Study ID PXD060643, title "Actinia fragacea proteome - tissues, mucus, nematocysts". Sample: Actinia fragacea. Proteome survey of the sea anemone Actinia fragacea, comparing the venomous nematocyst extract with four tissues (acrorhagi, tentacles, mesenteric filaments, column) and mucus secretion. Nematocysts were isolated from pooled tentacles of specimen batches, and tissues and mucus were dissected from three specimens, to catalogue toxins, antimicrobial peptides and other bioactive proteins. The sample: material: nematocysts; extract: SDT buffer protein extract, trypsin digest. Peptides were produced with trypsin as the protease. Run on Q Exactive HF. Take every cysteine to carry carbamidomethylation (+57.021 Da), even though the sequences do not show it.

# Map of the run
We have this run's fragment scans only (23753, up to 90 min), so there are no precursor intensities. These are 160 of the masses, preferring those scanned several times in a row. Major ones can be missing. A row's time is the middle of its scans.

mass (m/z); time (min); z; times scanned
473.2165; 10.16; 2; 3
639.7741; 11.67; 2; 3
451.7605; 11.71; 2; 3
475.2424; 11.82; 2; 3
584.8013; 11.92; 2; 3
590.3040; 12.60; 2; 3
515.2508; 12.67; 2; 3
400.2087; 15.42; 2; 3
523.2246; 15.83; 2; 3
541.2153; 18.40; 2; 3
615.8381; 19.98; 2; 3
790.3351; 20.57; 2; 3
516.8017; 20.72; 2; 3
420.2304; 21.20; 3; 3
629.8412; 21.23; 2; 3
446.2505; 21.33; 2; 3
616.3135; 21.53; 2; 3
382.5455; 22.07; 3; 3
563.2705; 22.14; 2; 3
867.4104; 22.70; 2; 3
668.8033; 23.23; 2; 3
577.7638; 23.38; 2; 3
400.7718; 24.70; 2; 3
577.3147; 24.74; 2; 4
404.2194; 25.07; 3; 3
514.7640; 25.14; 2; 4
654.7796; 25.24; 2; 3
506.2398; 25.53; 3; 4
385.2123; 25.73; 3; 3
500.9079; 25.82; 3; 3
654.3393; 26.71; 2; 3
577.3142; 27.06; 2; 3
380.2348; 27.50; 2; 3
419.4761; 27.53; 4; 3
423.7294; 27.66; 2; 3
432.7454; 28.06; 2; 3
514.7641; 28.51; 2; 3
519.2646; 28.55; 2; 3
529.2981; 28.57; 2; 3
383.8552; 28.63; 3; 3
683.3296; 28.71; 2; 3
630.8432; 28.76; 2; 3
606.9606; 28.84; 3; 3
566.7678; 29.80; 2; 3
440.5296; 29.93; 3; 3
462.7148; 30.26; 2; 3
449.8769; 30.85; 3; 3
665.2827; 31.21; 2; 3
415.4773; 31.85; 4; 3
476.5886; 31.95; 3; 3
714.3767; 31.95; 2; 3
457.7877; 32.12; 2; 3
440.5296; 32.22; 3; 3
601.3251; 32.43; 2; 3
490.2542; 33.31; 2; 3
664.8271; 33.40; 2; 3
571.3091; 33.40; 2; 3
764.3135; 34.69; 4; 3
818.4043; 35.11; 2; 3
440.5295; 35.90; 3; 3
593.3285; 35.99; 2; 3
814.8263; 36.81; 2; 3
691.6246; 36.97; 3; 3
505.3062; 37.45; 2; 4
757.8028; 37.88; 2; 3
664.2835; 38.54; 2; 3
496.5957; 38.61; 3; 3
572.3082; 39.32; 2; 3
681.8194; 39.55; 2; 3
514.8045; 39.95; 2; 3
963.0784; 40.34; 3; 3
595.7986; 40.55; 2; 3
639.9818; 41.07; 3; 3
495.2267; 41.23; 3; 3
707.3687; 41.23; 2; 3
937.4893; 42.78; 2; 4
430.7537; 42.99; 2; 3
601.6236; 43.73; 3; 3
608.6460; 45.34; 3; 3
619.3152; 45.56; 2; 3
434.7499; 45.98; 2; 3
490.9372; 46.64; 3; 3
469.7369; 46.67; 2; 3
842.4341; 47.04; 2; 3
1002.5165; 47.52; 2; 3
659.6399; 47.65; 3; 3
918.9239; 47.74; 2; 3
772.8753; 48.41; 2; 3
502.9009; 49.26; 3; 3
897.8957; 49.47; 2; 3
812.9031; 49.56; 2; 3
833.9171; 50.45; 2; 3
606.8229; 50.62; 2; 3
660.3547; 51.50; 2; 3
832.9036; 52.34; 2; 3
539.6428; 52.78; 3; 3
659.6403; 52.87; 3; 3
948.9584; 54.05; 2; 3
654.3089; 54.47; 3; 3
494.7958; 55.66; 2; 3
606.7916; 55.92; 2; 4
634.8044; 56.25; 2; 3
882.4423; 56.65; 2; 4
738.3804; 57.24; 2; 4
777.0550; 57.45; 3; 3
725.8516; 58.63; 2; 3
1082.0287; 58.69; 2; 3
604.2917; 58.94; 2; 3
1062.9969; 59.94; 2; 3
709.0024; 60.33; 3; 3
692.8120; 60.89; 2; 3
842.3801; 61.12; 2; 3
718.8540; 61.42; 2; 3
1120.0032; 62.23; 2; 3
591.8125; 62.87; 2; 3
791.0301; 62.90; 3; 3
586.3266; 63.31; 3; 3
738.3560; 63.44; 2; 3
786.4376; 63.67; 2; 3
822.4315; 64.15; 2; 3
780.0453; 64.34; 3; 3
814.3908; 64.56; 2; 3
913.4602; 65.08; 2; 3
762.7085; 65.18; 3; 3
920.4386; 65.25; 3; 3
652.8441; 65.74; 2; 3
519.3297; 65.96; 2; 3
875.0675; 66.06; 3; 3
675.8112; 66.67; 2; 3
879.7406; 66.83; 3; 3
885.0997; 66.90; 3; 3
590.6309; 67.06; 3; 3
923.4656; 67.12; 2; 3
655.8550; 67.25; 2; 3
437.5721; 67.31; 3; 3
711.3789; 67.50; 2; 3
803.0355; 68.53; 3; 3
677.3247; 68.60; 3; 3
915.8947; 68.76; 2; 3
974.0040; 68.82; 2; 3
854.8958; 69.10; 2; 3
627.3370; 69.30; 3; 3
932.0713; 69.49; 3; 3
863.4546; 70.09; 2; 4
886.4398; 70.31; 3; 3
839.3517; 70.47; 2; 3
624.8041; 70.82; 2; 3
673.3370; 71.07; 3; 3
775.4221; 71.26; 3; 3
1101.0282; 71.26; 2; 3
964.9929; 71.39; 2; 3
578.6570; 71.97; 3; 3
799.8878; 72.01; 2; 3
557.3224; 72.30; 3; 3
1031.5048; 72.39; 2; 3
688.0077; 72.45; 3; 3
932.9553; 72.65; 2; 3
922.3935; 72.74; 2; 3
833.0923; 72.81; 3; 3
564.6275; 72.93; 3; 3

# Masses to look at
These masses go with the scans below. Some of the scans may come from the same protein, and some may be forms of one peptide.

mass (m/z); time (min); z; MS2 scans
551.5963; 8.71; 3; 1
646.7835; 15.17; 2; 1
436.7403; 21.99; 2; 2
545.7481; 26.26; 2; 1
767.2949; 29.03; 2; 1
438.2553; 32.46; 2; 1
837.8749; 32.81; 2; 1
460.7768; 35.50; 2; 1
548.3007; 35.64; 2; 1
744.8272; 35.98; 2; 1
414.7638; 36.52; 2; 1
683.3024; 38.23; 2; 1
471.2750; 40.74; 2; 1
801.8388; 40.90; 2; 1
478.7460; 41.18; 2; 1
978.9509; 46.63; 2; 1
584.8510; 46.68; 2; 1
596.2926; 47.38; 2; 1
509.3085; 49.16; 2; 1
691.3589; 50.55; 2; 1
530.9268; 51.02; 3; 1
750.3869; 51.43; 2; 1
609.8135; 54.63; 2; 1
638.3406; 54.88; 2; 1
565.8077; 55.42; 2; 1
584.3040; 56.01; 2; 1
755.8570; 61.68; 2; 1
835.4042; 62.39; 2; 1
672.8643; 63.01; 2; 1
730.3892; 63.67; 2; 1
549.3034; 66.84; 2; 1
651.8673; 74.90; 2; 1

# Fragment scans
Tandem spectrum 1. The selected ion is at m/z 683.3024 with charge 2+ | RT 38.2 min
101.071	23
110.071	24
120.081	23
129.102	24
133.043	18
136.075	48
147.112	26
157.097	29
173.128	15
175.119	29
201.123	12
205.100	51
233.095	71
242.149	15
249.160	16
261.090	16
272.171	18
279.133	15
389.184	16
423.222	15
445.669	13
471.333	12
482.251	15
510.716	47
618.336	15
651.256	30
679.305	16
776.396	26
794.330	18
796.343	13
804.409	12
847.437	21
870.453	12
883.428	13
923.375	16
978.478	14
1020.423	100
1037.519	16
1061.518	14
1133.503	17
Peak annotations:
136.075,imm(Y)
175.119,y1
205.100,a2
233.095,b2
510.716,y8^2+
679.305,y5
794.330,y6
923.375,y7
1020.423,y8
1133.503,y9
Ranked matches:
* TMLPEDEYPDR - 99%
Source protein: THUMP domain-containing protein 1-like (LOC116307801, A0A6P8J2X1, Actinia tenebrosa)

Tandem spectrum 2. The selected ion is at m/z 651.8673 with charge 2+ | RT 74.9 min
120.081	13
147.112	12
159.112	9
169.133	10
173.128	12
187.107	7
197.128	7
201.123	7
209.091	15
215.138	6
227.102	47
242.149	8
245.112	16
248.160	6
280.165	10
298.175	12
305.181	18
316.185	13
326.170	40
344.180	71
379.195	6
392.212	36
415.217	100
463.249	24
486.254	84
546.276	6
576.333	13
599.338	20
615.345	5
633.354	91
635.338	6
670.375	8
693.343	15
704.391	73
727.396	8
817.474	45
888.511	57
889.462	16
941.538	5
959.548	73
Peak annotations:
147.112,y1
173.128,int TV-CO
201.123,int TV
227.102,b2-H2O
242.149,int VAA
245.112,b2
248.160,y2
305.181,y3
316.185,a3
326.170,b3-H2O
344.180,b3
392.212,y4
415.217,b4
463.249,y5
486.254,b5
576.333,y6
599.338,b6
615.345,y7-H2O
633.354,y7
670.375,b7
704.391,y8
727.396,b8
817.474,y9
888.511,y10
941.538,y11-H2O
959.548,y11
Ranked matches:
* (ac)-TTVAALAGLASGTK - 99%
Source protein: Polypyrimidine tract-binding protein 2-like (LOC116299721, A0A6P8IEJ1, Actinia tenebrosa)

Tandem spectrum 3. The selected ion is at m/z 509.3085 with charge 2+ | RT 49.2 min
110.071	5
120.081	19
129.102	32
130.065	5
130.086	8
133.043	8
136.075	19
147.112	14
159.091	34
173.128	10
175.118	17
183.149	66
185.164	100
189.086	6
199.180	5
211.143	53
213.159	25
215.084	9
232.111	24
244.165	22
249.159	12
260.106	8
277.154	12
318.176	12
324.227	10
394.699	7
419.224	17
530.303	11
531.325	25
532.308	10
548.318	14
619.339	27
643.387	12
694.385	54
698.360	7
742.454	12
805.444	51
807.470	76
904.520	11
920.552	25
Peak annotations:
136.075,imm(Y)
175.118,y1
183.149,a2
211.143,b2
324.227,b3
531.325,y5
694.385,y6
807.470,y7
920.552,y8
Ranked matches:
* PLLYSVVAR - 99%
Source protein: Vesicle-associated membrane protein 7 (LOC116297589, A0A6P8HZ94, Actinia tenebrosa)
Apparently also in the isolation window: LVWSLTGNK [z=2] - y1 147.112, b2 213.159, y3 318.176, y4 419.224, y5 532.308, y6 619.339

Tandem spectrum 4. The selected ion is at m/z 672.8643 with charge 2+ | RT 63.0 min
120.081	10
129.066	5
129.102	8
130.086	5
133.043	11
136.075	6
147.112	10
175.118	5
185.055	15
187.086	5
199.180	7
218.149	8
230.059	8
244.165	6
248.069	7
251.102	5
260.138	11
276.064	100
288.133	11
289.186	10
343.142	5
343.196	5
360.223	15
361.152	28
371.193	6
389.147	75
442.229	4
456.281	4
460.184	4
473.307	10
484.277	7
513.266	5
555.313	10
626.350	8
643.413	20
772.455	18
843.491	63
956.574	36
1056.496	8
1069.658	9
Peak annotations:
129.102,y1-H2O
130.086,y1-NH3
133.043,a1
147.112,y1
218.149,y2
248.069,a2
276.064,b2
289.186,y3
343.196,y4-NH3
360.223,y4
361.152,a3
371.193,int IAEG
389.147,b3
456.281,y5-NH3
473.307,y5
643.413,y7
772.455,y8
843.491,y9
956.574,y10
1069.658,y11
Ranked matches:
* CDIIAEGIIAAAK - 99%
Source protein: Succinate--CoA ligase [ADP-forming] subunit beta, mitochondrial (LOC116286396, A0A6P8GWZ0, Actinia tenebrosa)

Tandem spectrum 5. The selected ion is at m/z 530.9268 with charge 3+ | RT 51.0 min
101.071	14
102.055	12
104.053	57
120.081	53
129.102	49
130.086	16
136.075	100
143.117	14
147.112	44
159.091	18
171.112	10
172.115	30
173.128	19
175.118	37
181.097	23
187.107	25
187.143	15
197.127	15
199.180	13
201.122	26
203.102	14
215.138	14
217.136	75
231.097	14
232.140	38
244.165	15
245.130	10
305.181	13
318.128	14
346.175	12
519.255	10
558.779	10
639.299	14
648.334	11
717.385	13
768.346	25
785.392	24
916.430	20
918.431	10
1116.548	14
Peak annotations:
102.055,imm(E)
104.053,imm(M)
129.102,y1-H2O
130.086,y1-NH3
147.112,y1
187.143,y3^2+
217.136,a2
245.130,b2
318.128,int TES
346.175,b3
558.779,y9^2+
648.334,y5
785.392,y6
916.430,y7
1116.548,y9
Ranked matches:
* MLTESIMHDCIIK - 99%
Source protein: Eukaryotic translation initiation factor 4 gamma 2 (LOC116289948, A0A6P8HAW6, Actinia tenebrosa)

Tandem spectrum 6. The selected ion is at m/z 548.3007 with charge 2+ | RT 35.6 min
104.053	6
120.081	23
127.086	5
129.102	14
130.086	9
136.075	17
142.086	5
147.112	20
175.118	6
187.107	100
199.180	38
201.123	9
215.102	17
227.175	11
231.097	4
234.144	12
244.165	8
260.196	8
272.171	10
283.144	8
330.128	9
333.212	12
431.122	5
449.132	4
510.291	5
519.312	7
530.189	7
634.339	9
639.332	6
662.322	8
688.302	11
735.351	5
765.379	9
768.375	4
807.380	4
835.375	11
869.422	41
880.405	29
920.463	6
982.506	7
Peak annotations:
129.102,y1-H2O
130.086,y1-NH3
136.075,imm(Y)
147.112,y1
199.180,a2
227.175,b2
260.196,y2
510.291,y4
639.332,y5
768.375,y6
869.422,y7
982.506,y8
Ranked matches:
* IITEESYIK - 99%
Source protein: Eukaryotic translation initiation factor 4 gamma 2 (LOC116289948, A0A6P8HAW6, Actinia tenebrosa)
Apparently also in the isolation window: DVDMDSVVSK [z=2] - b2 215.102, y2 234.144, b3 330.128, y3 333.212, y5 519.312, y6 634.339, y7 765.379, y8 880.405

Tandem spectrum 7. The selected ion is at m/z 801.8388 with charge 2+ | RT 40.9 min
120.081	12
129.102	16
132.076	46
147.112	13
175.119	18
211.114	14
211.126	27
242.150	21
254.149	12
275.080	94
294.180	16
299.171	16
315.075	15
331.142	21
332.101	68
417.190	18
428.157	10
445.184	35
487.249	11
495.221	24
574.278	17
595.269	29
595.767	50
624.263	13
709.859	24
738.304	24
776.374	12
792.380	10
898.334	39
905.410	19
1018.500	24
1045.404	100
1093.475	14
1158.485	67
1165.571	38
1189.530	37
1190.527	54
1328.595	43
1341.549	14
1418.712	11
Peak annotations:
120.081,imm(F)
129.102,y1-H2O
147.112,y1
275.080,b2
315.075,b3-NH3
331.142,int CGL
332.101,b3
417.190,a4
428.157,b4-NH3
445.184,b4
495.221,y4
624.263,y5
738.304,y6
898.334,y7
1045.404,y8
1158.485,y9
1328.595,y11
Ranked matches:
* NCGLIFCNECTSK - 99%
Source protein: Early endosome antigen 1-like (LOC116303071, A0A6P8IPU7, Actinia tenebrosa)

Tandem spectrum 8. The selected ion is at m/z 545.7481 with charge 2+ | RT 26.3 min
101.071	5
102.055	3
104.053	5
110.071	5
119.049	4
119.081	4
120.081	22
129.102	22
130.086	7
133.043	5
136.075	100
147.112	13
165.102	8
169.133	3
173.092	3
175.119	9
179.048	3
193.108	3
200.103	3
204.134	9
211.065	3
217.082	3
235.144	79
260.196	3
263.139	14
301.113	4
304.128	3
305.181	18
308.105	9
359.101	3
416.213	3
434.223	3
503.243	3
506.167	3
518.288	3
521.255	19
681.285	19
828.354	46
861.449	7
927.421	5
Peak annotations:
102.055,imm(E)
120.081,imm(F)
129.102,y1-H2O
130.086,y1-NH3
133.043,imm(C(cam))
136.075,imm(Y)
147.112,y1
204.134,y2
217.082,int SE
235.144,a2
263.139,b2
305.181,y3
308.105,int FC
416.213,y4-H2O
434.223,y4
503.243,y5-H2O
521.255,y5
681.285,y6
828.354,y7
927.421,y8
Ranked matches:
* YVFCSETGK - 99%
Source protein: non-specific serine/threonine protein kinase (LOC116293636, A0A6P8HKP4, Actinia tenebrosa)

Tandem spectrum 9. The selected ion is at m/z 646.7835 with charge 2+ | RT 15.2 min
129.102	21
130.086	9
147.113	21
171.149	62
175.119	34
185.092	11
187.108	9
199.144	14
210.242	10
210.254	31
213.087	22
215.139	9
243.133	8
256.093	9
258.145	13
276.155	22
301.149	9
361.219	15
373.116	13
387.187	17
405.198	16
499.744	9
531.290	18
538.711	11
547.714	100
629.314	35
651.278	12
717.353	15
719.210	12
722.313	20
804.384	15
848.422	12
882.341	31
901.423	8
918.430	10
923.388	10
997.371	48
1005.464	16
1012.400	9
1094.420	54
Peak annotations:
129.102,y1-H2O
130.086,y1-NH3
147.113,y1
171.149,a2
185.092,int PD-CO
199.144,b2
213.087,int PD
373.116,int PDC
538.711,y9-H2O^2+
547.714,y9^2+
651.278,y5
719.210,int PDCACD
722.313,y6
882.341,y7
997.371,y8
1094.420,y9
Ranked matches:
* VVPDCACDQTK - 99%
Source protein: Upstream stimulatory factor 1-like (LOC116295323, A0A6P8I249, Actinia tenebrosa)

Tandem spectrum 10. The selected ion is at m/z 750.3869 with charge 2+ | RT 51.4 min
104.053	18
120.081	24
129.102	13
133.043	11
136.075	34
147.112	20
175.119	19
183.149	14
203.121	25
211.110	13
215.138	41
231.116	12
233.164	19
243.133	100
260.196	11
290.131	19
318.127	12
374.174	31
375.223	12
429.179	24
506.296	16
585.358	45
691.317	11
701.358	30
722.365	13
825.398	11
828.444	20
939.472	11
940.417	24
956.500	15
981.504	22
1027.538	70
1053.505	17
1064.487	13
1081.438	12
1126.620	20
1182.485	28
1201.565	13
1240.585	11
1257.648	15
Peak annotations:
104.053,imm(M)
129.102,y1-H2O
147.112,y1
203.121,int MV-CO
215.138,a2
231.116,int MV
243.133,b2
260.196,y2
374.174,b3
375.223,y3
585.358,y5
828.444,y7
939.472,y8-NH3
956.500,y8
1027.538,y9
1240.585,b11
1257.648,y11
Ranked matches:
* LEMVAQDQPIDLK - 90%
Source protein: HECT-type E3 ubiquitin transferase (LOC116289590, A0A6P8HIJ1, Actinia tenebrosa)

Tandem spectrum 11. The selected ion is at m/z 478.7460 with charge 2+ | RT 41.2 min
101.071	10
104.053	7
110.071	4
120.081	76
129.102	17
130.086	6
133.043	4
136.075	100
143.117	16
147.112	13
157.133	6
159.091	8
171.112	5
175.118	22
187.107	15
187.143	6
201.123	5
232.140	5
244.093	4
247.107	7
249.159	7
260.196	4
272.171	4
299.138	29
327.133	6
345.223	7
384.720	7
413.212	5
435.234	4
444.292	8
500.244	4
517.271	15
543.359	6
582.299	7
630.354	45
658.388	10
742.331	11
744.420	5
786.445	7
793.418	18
Peak annotations:
136.075,imm(Y)
175.118,y1
299.138,a2
327.133,b2
500.244,y4-NH3
517.271,y4
630.354,y5
793.418,y6
Ranked matches:
* YYLNLDR - 50%
* YYLNIDR - 50%
Source protein: Uncharacterized protein LOC116290795 (LOC116290795, A0A6P8HBD5, Actinia tenebrosa)

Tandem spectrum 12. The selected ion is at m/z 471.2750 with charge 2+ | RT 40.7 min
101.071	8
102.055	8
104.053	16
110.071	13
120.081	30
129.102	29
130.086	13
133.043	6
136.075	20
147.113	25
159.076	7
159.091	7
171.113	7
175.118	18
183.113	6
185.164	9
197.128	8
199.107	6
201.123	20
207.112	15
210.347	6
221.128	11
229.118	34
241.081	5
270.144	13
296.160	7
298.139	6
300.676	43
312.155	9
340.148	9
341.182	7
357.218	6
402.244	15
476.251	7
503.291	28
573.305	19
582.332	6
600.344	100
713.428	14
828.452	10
Peak annotations:
159.076,int TG
171.113,int AV
175.118,y1
199.107,int PT
201.123,a2
229.118,b2
300.676,y6^2+
357.218,y7^2+
402.244,y4
503.291,y5
582.332,y6-H2O
600.344,y6
713.428,y7
828.452,y8
Ranked matches:
* LDLPTGAVR - 99%
Source protein: non-specific serine/threonine protein kinase (LOC116293636, A0A6P8HKP4, Actinia tenebrosa)

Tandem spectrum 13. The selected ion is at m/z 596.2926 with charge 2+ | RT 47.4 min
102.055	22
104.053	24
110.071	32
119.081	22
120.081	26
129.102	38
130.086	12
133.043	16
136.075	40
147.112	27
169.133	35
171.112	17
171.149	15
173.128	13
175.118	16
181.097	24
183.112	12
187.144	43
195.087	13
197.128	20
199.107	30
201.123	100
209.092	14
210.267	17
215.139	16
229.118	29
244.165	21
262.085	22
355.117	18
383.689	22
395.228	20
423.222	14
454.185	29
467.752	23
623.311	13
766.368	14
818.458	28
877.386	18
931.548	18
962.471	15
Peak annotations:
102.055,imm(E)
129.102,y1-H2O
130.086,y1-NH3
133.043,imm(C(cam))
147.112,y1
201.123,a2
229.118,b2
962.471,y8
Ranked matches:
* DLEEAINCVK with an M+1 precursor - 30%
Source protein: Eukaryotic translation initiation factor 4 gamma 2 (LOC116289948, A0A6P8HAW6, Actinia tenebrosa), if the peptide is right

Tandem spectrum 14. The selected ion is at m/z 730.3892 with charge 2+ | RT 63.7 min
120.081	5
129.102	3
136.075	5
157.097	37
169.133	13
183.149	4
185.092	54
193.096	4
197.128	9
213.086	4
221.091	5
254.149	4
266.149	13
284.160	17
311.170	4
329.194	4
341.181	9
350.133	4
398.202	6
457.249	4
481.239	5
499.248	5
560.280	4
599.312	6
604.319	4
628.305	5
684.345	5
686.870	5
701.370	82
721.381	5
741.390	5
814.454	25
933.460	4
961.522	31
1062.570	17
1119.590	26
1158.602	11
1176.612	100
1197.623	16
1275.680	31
Peak annotations:
120.081,imm(F)
157.097,a2
169.133,int PV-CO
185.092,b2
197.128,int PV
254.149,int PVG
266.149,b3-H2O
284.160,b3
311.170,int PVGG
329.194,y3
341.181,b4
398.202,b5
457.249,y5
481.239,b6-H2O
499.248,b6
604.319,y6
628.305,b7-H2O
684.345,y7-NH3
686.870,y14^2+
701.370,y7
721.381,precursor-H2O^2+
741.390,b8-H2O
814.454,y8
961.522,y9
1062.570,y10
1119.590,y11
1158.602,y12-H2O
1176.612,y12
1275.680,y13
Ranked matches:
* SPVGGTFLPFGAGPR - 99%
Source protein: Steroid 21-hydroxylase (LOC116300467, A0A6P8IAL8, Actinia tenebrosa)

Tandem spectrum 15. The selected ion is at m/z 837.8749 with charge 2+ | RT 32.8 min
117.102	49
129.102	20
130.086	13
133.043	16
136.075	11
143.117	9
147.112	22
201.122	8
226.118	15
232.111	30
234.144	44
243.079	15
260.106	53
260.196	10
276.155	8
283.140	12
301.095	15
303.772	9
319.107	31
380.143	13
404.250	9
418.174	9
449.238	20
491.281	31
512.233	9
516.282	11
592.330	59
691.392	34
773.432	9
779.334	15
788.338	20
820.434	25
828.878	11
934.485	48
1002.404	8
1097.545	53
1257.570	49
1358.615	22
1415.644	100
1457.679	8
Peak annotations:
129.102,y1-H2O
130.086,y1-NH3
133.043,imm(C(cam))
136.075,imm(Y)
147.112,y1
201.122,int VT
232.111,a2
260.106,b2
260.196,y2
301.095,int CGT-H2O
319.107,int CGT
404.250,y4
418.174,b4
491.281,y5
592.330,y6
691.392,y7
779.334,y14-H2O^2+
788.338,y14^2+
820.434,y8
828.878,precursor-H2O^2+
934.485,y9
1097.545,y10
1257.570,y11
1358.615,y12
1415.644,y13
Ranked matches:
* VCGTCYNEVTSGSIK - 99%
Source protein: Early endosome antigen 1-like (LOC116303071, A0A6P8IPU7, Actinia tenebrosa)

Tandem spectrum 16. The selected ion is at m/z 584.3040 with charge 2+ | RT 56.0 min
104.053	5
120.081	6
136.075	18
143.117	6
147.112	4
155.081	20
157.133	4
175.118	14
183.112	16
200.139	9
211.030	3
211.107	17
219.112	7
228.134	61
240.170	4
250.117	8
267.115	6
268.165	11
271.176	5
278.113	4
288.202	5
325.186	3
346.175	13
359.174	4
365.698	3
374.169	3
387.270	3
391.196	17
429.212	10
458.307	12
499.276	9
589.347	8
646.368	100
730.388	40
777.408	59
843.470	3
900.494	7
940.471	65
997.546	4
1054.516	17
Peak annotations:
104.053,imm(M)
136.075,imm(Y)
175.118,y1
200.139,a2
211.107,b2-NH3
228.134,b2
250.117,int NY-CO
271.176,y2-NH3
278.113,int NY
288.202,y2
359.174,int GMAV
374.169,b3-NH3
387.270,y3
391.196,b3
458.307,y4
589.347,y5
646.368,y6
777.408,y7
940.471,y8
1054.516,y9
Ranked matches:
* LNYMGMAVIR - 99%
Source protein: Uncharacterized protein LOC116304369 (LOC116304369, A0A6P8IUY0, Actinia tenebrosa)

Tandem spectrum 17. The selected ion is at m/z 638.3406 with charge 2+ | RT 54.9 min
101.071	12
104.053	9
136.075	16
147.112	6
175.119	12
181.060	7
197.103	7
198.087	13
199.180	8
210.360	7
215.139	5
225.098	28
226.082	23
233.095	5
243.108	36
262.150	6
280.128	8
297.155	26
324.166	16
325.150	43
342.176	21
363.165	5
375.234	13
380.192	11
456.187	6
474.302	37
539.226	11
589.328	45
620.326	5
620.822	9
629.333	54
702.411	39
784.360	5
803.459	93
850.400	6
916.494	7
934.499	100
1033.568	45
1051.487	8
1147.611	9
Peak annotations:
101.071,a1
104.053,imm(M)
175.119,y1
215.139,int TI
225.098,b2-H2O
226.082,b2-NH3
233.095,int MT
243.108,b2
262.150,y2
324.166,b3-H2O
325.150,b3-NH3
342.176,b3
375.234,y3
456.187,b4-NH3
474.302,y4
589.328,y5
629.333,precursor-H2O^2+
702.411,y6
784.360,b7-H2O
803.459,y7
916.494,y8-H2O
934.499,y8
1033.568,y9
1147.611,y10
Ranked matches:
* QNVMTIDVLSR - 99%
Source protein: Uncharacterized protein LOC116286868 (LOC116286868, A0A6P8H988, Actinia tenebrosa)

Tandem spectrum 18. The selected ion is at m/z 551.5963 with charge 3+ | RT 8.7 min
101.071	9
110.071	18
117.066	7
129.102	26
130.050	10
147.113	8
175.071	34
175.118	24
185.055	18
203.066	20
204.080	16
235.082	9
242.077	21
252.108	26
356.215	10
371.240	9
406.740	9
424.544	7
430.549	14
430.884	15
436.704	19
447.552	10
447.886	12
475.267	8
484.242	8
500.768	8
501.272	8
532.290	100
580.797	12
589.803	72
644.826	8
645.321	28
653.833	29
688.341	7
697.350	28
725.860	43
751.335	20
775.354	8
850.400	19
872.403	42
Peak annotations:
101.071,imm(Q)
110.071,imm(H)
175.071,a2
175.118,y1
185.055,b2-H2O
203.066,b2
242.077,b3-H2O
252.108,int GGH
356.215,y6^2+
371.240,y3
406.740,y7^2+
475.267,y8^2+
484.242,y14^3+
532.290,y10^2+
580.797,y11-H2O^2+
589.803,y11^2+
644.826,y12-H2O^2+
645.321,y12-NH3^2+
653.833,y12^2+
688.341,y13-H2O^2+
697.350,y13^2+
725.860,y14^2+
Ranked matches:
* DSGSQDGGHTPSRPVR - 99%
Source protein: non-specific serine/threonine protein kinase (LOC116293636, A0A6P8HKP4, Actinia tenebrosa)

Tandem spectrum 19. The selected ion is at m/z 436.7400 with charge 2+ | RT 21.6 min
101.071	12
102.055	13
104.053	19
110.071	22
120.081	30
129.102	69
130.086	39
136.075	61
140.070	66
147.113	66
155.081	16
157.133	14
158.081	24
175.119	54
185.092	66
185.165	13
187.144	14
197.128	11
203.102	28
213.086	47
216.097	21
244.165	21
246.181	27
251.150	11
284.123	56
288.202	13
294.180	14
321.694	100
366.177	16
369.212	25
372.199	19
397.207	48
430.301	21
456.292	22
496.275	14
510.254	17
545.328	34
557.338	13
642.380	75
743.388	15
Peak annotations:
102.055,a1
129.102,y1-H2O
130.086,y1-NH3
147.113,y1
203.102,a2
213.086,b2-H2O
246.181,y2
284.123,int PDA
321.694,y6^2+
397.207,int PDAI
430.301,y4
496.275,int PDAIV
545.328,y5
642.380,y6
Ranked matches:
* ETPDAIVK - 98%
Source protein: Succinate--CoA ligase [ADP-forming] subunit beta, mitochondrial (LOC116286396, A0A6P8GWZ0, Actinia tenebrosa)

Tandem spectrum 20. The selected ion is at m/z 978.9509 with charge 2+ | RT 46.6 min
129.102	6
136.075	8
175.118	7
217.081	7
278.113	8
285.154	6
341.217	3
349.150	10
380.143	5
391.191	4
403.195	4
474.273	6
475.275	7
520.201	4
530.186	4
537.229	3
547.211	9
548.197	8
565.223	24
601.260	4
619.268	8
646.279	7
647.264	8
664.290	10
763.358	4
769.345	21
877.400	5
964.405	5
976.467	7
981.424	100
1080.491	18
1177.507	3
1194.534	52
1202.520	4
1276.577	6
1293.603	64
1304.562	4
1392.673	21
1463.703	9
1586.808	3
Peak annotations:
136.075,imm(Y)
175.118,y1
217.081,b2
278.113,int YN
285.154,int NAV
349.150,int YNA
380.143,b3
391.191,y3
537.229,y4-NH3
547.211,b5-H2O
548.197,b5-NH3
565.223,b5
646.279,b6-H2O
647.264,b6-NH3
664.290,b6
763.358,b7
769.345,y6
877.400,b8
964.405,y8-NH3
976.467,b9
981.424,y8
1080.491,y9
1177.507,y10-NH3
1194.534,y10
1276.577,y11-NH3
1293.603,y11
1392.673,y12
1463.703,y13
Ranked matches:
* SEYNAVVNVPDTNYSER - 99%
Source protein: Heterogeneous nuclear ribonucleoprotein K-like (LOC116294627, A0A6P8HZM3, Actinia tenebrosa)

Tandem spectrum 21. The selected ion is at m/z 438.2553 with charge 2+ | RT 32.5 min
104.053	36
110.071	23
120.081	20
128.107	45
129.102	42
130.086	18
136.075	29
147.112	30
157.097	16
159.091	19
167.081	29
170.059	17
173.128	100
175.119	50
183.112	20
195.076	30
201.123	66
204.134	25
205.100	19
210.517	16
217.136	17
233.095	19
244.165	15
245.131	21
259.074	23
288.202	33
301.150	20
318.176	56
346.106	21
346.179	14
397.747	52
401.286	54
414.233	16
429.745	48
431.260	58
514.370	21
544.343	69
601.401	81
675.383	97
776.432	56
Peak annotations:
104.053,imm(M)
129.102,y1-H2O
130.086,y1-NH3
147.112,y1
173.128,a2
183.112,b2-H2O
201.123,b2
204.134,y2
205.100,int TM-CO
217.136,int ML-CO
233.095,int TM
245.131,int ML
301.150,y3-NH3
318.176,y3
346.179,int TML
414.233,y4-NH3
431.260,y4
544.343,y5
675.383,y6
776.432,y7
Ranked matches:
* VTMLLNGK - 99%
Source protein: non-specific serine/threonine protein kinase (LOC116293636, A0A6P8HKP4, Actinia tenebrosa)

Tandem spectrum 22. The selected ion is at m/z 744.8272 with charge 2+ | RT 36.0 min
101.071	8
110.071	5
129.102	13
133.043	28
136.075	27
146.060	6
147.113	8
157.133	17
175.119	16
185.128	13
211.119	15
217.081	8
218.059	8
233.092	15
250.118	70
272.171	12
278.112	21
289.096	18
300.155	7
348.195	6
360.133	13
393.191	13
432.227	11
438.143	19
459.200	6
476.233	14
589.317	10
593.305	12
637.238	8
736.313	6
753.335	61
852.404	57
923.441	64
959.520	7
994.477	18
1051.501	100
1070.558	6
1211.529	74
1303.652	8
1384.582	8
Peak annotations:
133.043,imm(C(cam))
136.075,imm(Y)
175.119,y1
218.059,int CG
250.118,a2
278.112,b2
289.096,int CGA
360.133,int CGAA
393.191,y3
438.143,b3
593.305,y5
637.238,b6
736.313,b7
753.335,y6
852.404,y7
923.441,y8
994.477,y9
1051.501,y10
1211.529,y11
Ranked matches:
* NYCGAAVCTVSMR - 99%
Source protein: Uncharacterized protein LOC116304369 (LOC116304369, A0A6P8IUY0, Actinia tenebrosa)

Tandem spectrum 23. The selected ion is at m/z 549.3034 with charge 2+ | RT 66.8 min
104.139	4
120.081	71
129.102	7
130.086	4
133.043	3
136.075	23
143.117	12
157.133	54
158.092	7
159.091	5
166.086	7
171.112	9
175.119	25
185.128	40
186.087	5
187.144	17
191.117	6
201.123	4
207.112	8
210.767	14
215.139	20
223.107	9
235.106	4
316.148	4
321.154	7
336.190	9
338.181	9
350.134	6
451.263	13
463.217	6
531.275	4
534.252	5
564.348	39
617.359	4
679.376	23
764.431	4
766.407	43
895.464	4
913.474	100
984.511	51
Peak annotations:
120.081,imm(F)
136.075,imm(Y)
157.133,a2
158.092,y1-NH3
175.119,y1
185.128,b2
207.112,int FS-CO
235.106,int FS
316.148,int SDL
321.154,y2-NH3
338.181,y2
350.134,int FSD
451.263,y3
463.217,int FSDL
534.252,b5
564.348,y4
679.376,y5
766.407,y6
895.464,y7-H2O
913.474,y7
984.511,y8
Ranked matches:
* IAFSDLLYR - 99%
Source protein: Extracellular sulfatase Sulf-2-like (LOC116293286, A0A6P8HV45, Actinia tenebrosa)

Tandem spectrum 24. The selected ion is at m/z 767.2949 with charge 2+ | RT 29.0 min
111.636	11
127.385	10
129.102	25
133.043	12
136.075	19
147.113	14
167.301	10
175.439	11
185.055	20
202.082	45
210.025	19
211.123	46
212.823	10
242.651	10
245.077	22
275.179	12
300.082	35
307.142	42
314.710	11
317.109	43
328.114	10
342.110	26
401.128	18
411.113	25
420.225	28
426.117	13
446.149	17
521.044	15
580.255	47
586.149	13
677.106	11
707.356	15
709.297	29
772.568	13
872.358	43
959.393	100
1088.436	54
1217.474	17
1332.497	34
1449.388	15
Peak annotations:
129.102,y1-H2O
133.043,imm(C(cam))
136.075,imm(Y)
147.113,y1
185.055,b2-NH3
202.082,b2
245.077,int DE
300.082,b3-NH3
307.142,y2
317.109,b3
420.225,y3
446.149,b4
580.255,y4
709.297,y5
872.358,y6
959.393,y7
1088.436,y8
1217.474,y9
1332.497,y10
Ranked matches:
* SNDEESYECLCK - 99%
Source protein: Eukaryotic translation initiation factor 4 gamma 2 (LOC116289948, A0A6P8HAW6, Actinia tenebrosa)

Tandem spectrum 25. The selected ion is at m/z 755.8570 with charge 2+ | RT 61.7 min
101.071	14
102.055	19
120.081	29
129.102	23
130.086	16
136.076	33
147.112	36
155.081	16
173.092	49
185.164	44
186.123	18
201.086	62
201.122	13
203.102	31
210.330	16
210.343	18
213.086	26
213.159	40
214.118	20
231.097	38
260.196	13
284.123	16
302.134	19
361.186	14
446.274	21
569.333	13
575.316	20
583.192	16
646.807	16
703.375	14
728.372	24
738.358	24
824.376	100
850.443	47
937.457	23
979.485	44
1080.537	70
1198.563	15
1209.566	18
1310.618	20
Peak annotations:
101.071,imm(Q)
102.055,imm(E)
120.081,imm(F)
129.102,y1-H2O
130.086,y1-NH3
147.112,y1
173.092,a2
201.086,b2
203.102,int ET-CO
213.086,int ET-H2O
231.097,int ET
260.196,y2
284.123,b3-H2O
302.134,b3
446.274,y3
575.316,y4
646.807,y10-H2O^2+
703.375,y5
850.443,y6
979.485,y7
1080.537,y8
1209.566,y9
1310.618,y10
Ranked matches:
* AETETEFQEWLK - 99%
Source protein: G protein-coupled receptor kinase (LOC116303328, A0A6P8IP99, Actinia tenebrosa)

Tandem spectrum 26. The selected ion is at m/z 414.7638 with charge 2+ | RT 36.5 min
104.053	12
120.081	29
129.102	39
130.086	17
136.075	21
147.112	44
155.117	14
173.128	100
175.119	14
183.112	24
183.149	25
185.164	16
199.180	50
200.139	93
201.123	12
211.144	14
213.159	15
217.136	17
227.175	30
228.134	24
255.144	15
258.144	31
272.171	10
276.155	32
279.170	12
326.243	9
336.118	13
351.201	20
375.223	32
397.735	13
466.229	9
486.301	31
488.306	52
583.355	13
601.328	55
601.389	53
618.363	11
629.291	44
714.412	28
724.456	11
Peak annotations:
129.102,y1-H2O
130.086,y1-NH3
147.112,y1
200.139,a2
228.134,b2
258.144,y2-H2O
276.155,y2
326.243,int ILV
375.223,y3
488.306,y4
601.389,y5
Ranked matches:
* NLILVEK - 95%
Source protein: Eukaryotic translation initiation factor 4 gamma 2 (LOC116289948, A0A6P8HAW6, Actinia tenebrosa)

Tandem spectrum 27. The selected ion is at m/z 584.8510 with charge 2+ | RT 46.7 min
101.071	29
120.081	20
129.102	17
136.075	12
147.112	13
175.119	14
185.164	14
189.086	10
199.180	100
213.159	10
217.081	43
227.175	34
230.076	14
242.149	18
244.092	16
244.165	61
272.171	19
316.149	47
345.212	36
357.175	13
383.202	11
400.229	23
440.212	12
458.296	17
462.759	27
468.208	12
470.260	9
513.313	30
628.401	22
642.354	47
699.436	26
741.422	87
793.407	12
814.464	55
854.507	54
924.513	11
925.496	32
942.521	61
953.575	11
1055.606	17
Peak annotations:
101.071,imm(Q)
129.102,y1-H2O
147.112,y1
199.180,a2
227.175,b2
242.149,int LQ
244.092,int QD
244.165,y2
345.212,y3
357.175,int LQD
458.296,y4
462.759,y9-H2O^2+
470.260,b4
628.401,y6
699.436,y7
814.464,y8
924.513,y9-H2O
925.496,y9-NH3
942.521,y9
1055.606,y10
Ranked matches:
* ILQDAGILTPK - 99%
Source protein: Succinate--CoA ligase [ADP-forming] subunit beta, mitochondrial (LOC116286396, A0A6P8GWZ0, Actinia tenebrosa)

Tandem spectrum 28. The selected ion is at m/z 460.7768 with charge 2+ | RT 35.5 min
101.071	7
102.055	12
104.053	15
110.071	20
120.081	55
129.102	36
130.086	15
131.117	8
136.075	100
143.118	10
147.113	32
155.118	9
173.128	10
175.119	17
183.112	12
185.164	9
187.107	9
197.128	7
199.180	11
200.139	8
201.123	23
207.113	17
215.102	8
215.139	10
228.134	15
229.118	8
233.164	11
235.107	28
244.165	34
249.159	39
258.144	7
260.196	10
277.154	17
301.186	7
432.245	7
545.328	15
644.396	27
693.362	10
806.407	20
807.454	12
Peak annotations:
129.102,y1-H2O
130.086,y1-NH3
136.075,imm(Y)
147.113,y1
173.128,int IS-CO
183.112,int IS-H2O
201.123,int IS
244.165,y2
249.159,a2
277.154,b2
432.245,y4
545.328,y5
644.396,y6
807.454,y7
Ranked matches:
* IYVISTPK - 99%
Source protein: Helicase SKI2W-like isoform X1 (LOC116302025, A0A6P8IKV3, Actinia tenebrosa)

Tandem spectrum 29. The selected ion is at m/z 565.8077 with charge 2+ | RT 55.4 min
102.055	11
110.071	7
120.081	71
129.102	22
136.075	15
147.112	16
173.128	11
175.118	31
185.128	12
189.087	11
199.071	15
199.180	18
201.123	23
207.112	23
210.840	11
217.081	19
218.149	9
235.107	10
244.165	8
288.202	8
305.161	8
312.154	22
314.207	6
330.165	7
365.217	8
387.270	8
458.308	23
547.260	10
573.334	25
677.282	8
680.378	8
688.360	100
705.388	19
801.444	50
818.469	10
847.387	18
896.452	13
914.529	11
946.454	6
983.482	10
Peak annotations:
102.055,a1
173.128,int SL-CO
175.118,y1
185.128,int AL
189.087,a2
199.071,b2-H2O
201.123,int SL
217.081,b2
312.154,b3-H2O
314.207,int SLI
330.165,b3
387.270,y3
458.308,y4
573.334,y5
688.360,y6
801.444,y7
914.529,y8
Ranked matches:
* ESLIDDALVR - 99%
Source protein: HECT-type E3 ubiquitin transferase (LOC116289590, A0A6P8HIJ1, Actinia tenebrosa)

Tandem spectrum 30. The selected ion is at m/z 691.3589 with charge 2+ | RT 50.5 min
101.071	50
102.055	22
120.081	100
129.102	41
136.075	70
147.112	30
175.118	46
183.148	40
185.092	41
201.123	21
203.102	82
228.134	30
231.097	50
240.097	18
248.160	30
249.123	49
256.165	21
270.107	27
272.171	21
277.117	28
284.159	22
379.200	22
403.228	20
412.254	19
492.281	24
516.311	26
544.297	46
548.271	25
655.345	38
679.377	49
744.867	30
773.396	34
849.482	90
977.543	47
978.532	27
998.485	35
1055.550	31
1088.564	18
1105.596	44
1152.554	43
Peak annotations:
101.071,imm(Q)
102.055,imm(E)
120.081,imm(F)
136.075,imm(Y)
175.118,y1
249.123,a2
277.117,b2
403.228,y3
516.311,y4
544.297,y9-H2O^2+
679.377,y5
849.482,y7
977.543,y8
1088.564,y9-NH3
1105.596,y9
Ranked matches:
* FEQQGLYLVER - 99%
Source protein: Rac guanine nucleotide exchange factor JJ-like (LOC116295773, A0A6P8I3R4, Actinia tenebrosa)
Apparently also in the isolation window: TEGPDDIYLMTK [z=2] - y1 147.112, b2 231.097, y2 248.160, y3 379.200, y4 492.281, y5 655.345, y8 998.485, y10 1152.554

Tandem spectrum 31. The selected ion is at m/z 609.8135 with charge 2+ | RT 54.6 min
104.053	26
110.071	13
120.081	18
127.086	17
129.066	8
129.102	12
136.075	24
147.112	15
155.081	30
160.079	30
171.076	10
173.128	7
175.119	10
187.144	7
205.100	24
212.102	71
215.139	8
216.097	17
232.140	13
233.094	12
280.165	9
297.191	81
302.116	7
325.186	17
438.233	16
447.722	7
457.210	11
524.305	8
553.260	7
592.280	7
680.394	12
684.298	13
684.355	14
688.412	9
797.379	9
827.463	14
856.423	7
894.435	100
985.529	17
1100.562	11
Peak annotations:
104.053,imm(M)
127.086,a2
129.066,int GA
129.102,y1-H2O
136.075,imm(Y)
147.112,y1
155.081,b2
212.102,b3
297.191,a4
325.186,b4
438.233,y4
447.722,y8^2+
457.210,int PLMD
553.260,y5
684.298,y6
797.379,y7
894.435,y8
Ranked matches:
* GPGLPLMDYGAK - 99%
Source protein: Steroid 21-hydroxylase (LOC116300467, A0A6P8IAL8, Actinia tenebrosa)

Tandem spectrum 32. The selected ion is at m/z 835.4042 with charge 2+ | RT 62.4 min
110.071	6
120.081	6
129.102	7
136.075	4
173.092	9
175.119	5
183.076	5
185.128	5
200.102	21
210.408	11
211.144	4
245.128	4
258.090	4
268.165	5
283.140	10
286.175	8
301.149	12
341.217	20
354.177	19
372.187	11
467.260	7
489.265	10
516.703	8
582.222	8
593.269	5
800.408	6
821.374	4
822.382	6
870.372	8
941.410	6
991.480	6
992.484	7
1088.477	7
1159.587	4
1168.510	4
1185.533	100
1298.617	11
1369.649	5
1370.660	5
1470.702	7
Peak annotations:
120.081,imm(F)
173.092,int TA
175.119,y1
183.076,b2-NH3
185.128,int AL
200.102,b2
211.144,int LP
245.128,int PF
268.165,int TAL-H2O
283.140,b3-H2O
286.175,int TAL
301.149,b3
354.177,b4-H2O
372.187,b4
467.260,b5-H2O
593.269,y10^2+
870.372,y7
941.410,y8
1088.477,y9
1168.510,y10-NH3
1185.533,y10
1298.617,y11
1369.649,y12
1370.660,y12 13C
1470.702,y13
Ranked matches:
* AQTALPFAMNSEFSR - 99%
Source protein: Vesicle-associated membrane protein 7 (LOC116297589, A0A6P8HZ94, Actinia tenebrosa)

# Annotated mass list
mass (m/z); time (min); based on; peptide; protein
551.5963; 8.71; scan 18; DSGSQDGGHTPSRPVR; non-specific serine/threonine protein kinase (A0A6P8HKP4)
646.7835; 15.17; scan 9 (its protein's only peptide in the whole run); VVPDCACDQTK; Upstream stimulatory factor 1-like (A0A6P8I249) (rests on one peptide)
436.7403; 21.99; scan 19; ETPDAIVK; Succinate--CoA ligase [ADP-forming] subunit beta, mitochondrial (A0A6P8GWZ0)
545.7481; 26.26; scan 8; YVFCSETGK; non-specific serine/threonine protein kinase (A0A6P8HKP4)
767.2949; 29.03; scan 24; SNDEESYECLCK; Eukaryotic translation initiation factor 4 gamma 2 (A0A6P8HAW6)
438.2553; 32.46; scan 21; VTMLLNGK; non-specific serine/threonine protein kinase (A0A6P8HKP4)
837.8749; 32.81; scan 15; VCGTCYNEVTSGSIK; Early endosome antigen 1-like (A0A6P8IPU7)
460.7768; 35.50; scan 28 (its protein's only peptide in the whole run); IYVISTPK; Helicase SKI2W-like isoform X1 (A0A6P8IKV3) (rests on one peptide)
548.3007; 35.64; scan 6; IITEESYIK; Eukaryotic translation initiation factor 4 gamma 2 (A0A6P8HAW6)
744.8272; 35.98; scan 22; NYCGAAVCTVSMR; Uncharacterized protein LOC116304369 (A0A6P8IUY0)
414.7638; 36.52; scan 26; NLILVEK; Eukaryotic translation initiation factor 4 gamma 2 (A0A6P8HAW6)
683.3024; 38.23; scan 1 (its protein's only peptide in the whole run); TMLPEDEYPDR; THUMP domain-containing protein 1-like (A0A6P8J2X1) (rests on one peptide)
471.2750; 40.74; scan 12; LDLPTGAVR; non-specific serine/threonine protein kinase (A0A6P8HKP4)
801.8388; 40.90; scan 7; NCGLIFCNECTSK; Early endosome antigen 1-like (A0A6P8IPU7)
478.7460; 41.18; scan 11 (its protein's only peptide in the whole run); YYLNLDR (I or L uncertain); Uncharacterized protein LOC116290795 (A0A6P8HBD5) (rests on one peptide)
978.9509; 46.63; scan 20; SEYNAVVNVPDTNYSER; Heterogeneous nuclear ribonucleoprotein K-like (A0A6P8HZM3)
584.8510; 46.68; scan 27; ILQDAGILTPK; Succinate--CoA ligase [ADP-forming] subunit beta, mitochondrial (A0A6P8GWZ0)
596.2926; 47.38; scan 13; DLEEAINCVK with an M+1 precursor (only a guess); Eukaryotic translation initiation factor 4 gamma 2 (A0A6P8HAW6), if the peptide is right
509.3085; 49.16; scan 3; PLLYSVVAR; Vesicle-associated membrane protein 7 (A0A6P8HZ94)
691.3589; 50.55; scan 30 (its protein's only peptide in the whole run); FEQQGLYLVER; Rac guanine nucleotide exchange factor JJ-like (A0A6P8I3R4) (rests on one peptide)
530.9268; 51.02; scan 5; MLTESIMHDCIIK; Eukaryotic translation initiation factor 4 gamma 2 (A0A6P8HAW6)
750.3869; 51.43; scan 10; LEMVAQDQPIDLK; HECT-type E3 ubiquitin transferase (A0A6P8HIJ1)
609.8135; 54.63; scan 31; GPGLPLMDYGAK; Steroid 21-hydroxylase (A0A6P8IAL8)
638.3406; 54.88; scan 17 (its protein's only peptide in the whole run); QNVMTIDVLSR; Uncharacterized protein LOC116286868 (A0A6P8H988) (rests on one peptide)
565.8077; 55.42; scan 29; ESLIDDALVR; HECT-type E3 ubiquitin transferase (A0A6P8HIJ1)
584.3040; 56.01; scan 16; LNYMGMAVIR; Uncharacterized protein LOC116304369 (A0A6P8IUY0)
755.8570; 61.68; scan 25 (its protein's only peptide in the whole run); AETETEFQEWLK; G protein-coupled receptor kinase (A0A6P8IP99) (rests on one peptide)
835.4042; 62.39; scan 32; AQTALPFAMNSEFSR; Vesicle-associated membrane protein 7 (A0A6P8HZ94)
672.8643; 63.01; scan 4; CDIIAEGIIAAAK; Succinate--CoA ligase [ADP-forming] subunit beta, mitochondrial (A0A6P8GWZ0)
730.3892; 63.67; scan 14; SPVGGTFLPFGAGPR; Steroid 21-hydroxylase (A0A6P8IAL8)
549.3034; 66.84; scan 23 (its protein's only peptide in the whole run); IAFSDLLYR; Extracellular sulfatase Sulf-2-like (A0A6P8HV45) (rests on one peptide)
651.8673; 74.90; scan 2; (ac)-TTVAALAGLASGTK; Polypyrimidine tract-binding protein 2-like (A0A6P8IEJ1)

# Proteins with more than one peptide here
- Scans 3 and 32: 2 peptides of Vesicle-associated membrane protein 7 (LOC116297589, A0A6P8HZ94, Actinia tenebrosa). These scans cover residues 2-10 and 94-108 of its 223 residues.
- Scans 4, 19 and 27: 3 peptides of Succinate--CoA ligase [ADP-forming] subunit beta, mitochondrial (LOC116286396, A0A6P8GWZ0, Actinia tenebrosa). These scans cover residues 51-61, 190-197 and 376-388 of its 455 residues.
- Scans 5, 6, 24 and 26: 4 peptides of Eukaryotic translation initiation factor 4 gamma 2 (LOC116289948, A0A6P8HAW6, Actinia tenebrosa). These scans cover residues 919-931, 935-946, 1289-1297 and 1430-1436 of its 1578 residues. Scan 13 may belong here too.
- Scans 7 and 15: 2 peptides of Early endosome antigen 1-like (LOC116303071, A0A6P8IPU7, Actinia tenebrosa). These scans cover residues 383-395 and 408-422 of its 433 residues.
- Scans 8, 12, 18 and 21: 4 peptides of non-specific serine/threonine protein kinase (LOC116293636, A0A6P8HKP4, Actinia tenebrosa). These scans cover residues 84-101, 192-199 and 293-308 of its 1114 residues.
- Scans 10 and 29: 2 peptides of HECT-type E3 ubiquitin transferase (LOC116289590, A0A6P8HIJ1, Actinia tenebrosa). These scans cover residues 416-438 of its 761 residues.
- Scans 14 and 31: 2 peptides of Steroid 21-hydroxylase (LOC116300467, A0A6P8IAL8, Actinia tenebrosa). These scans cover residues 103-114 and 419-433 of its 489 residues.
- Scans 16 and 22: 2 peptides of Uncharacterized protein LOC116304369 (LOC116304369, A0A6P8IUY0, Actinia tenebrosa). These scans cover residues 50-59 and 88-100 of its 315 residues.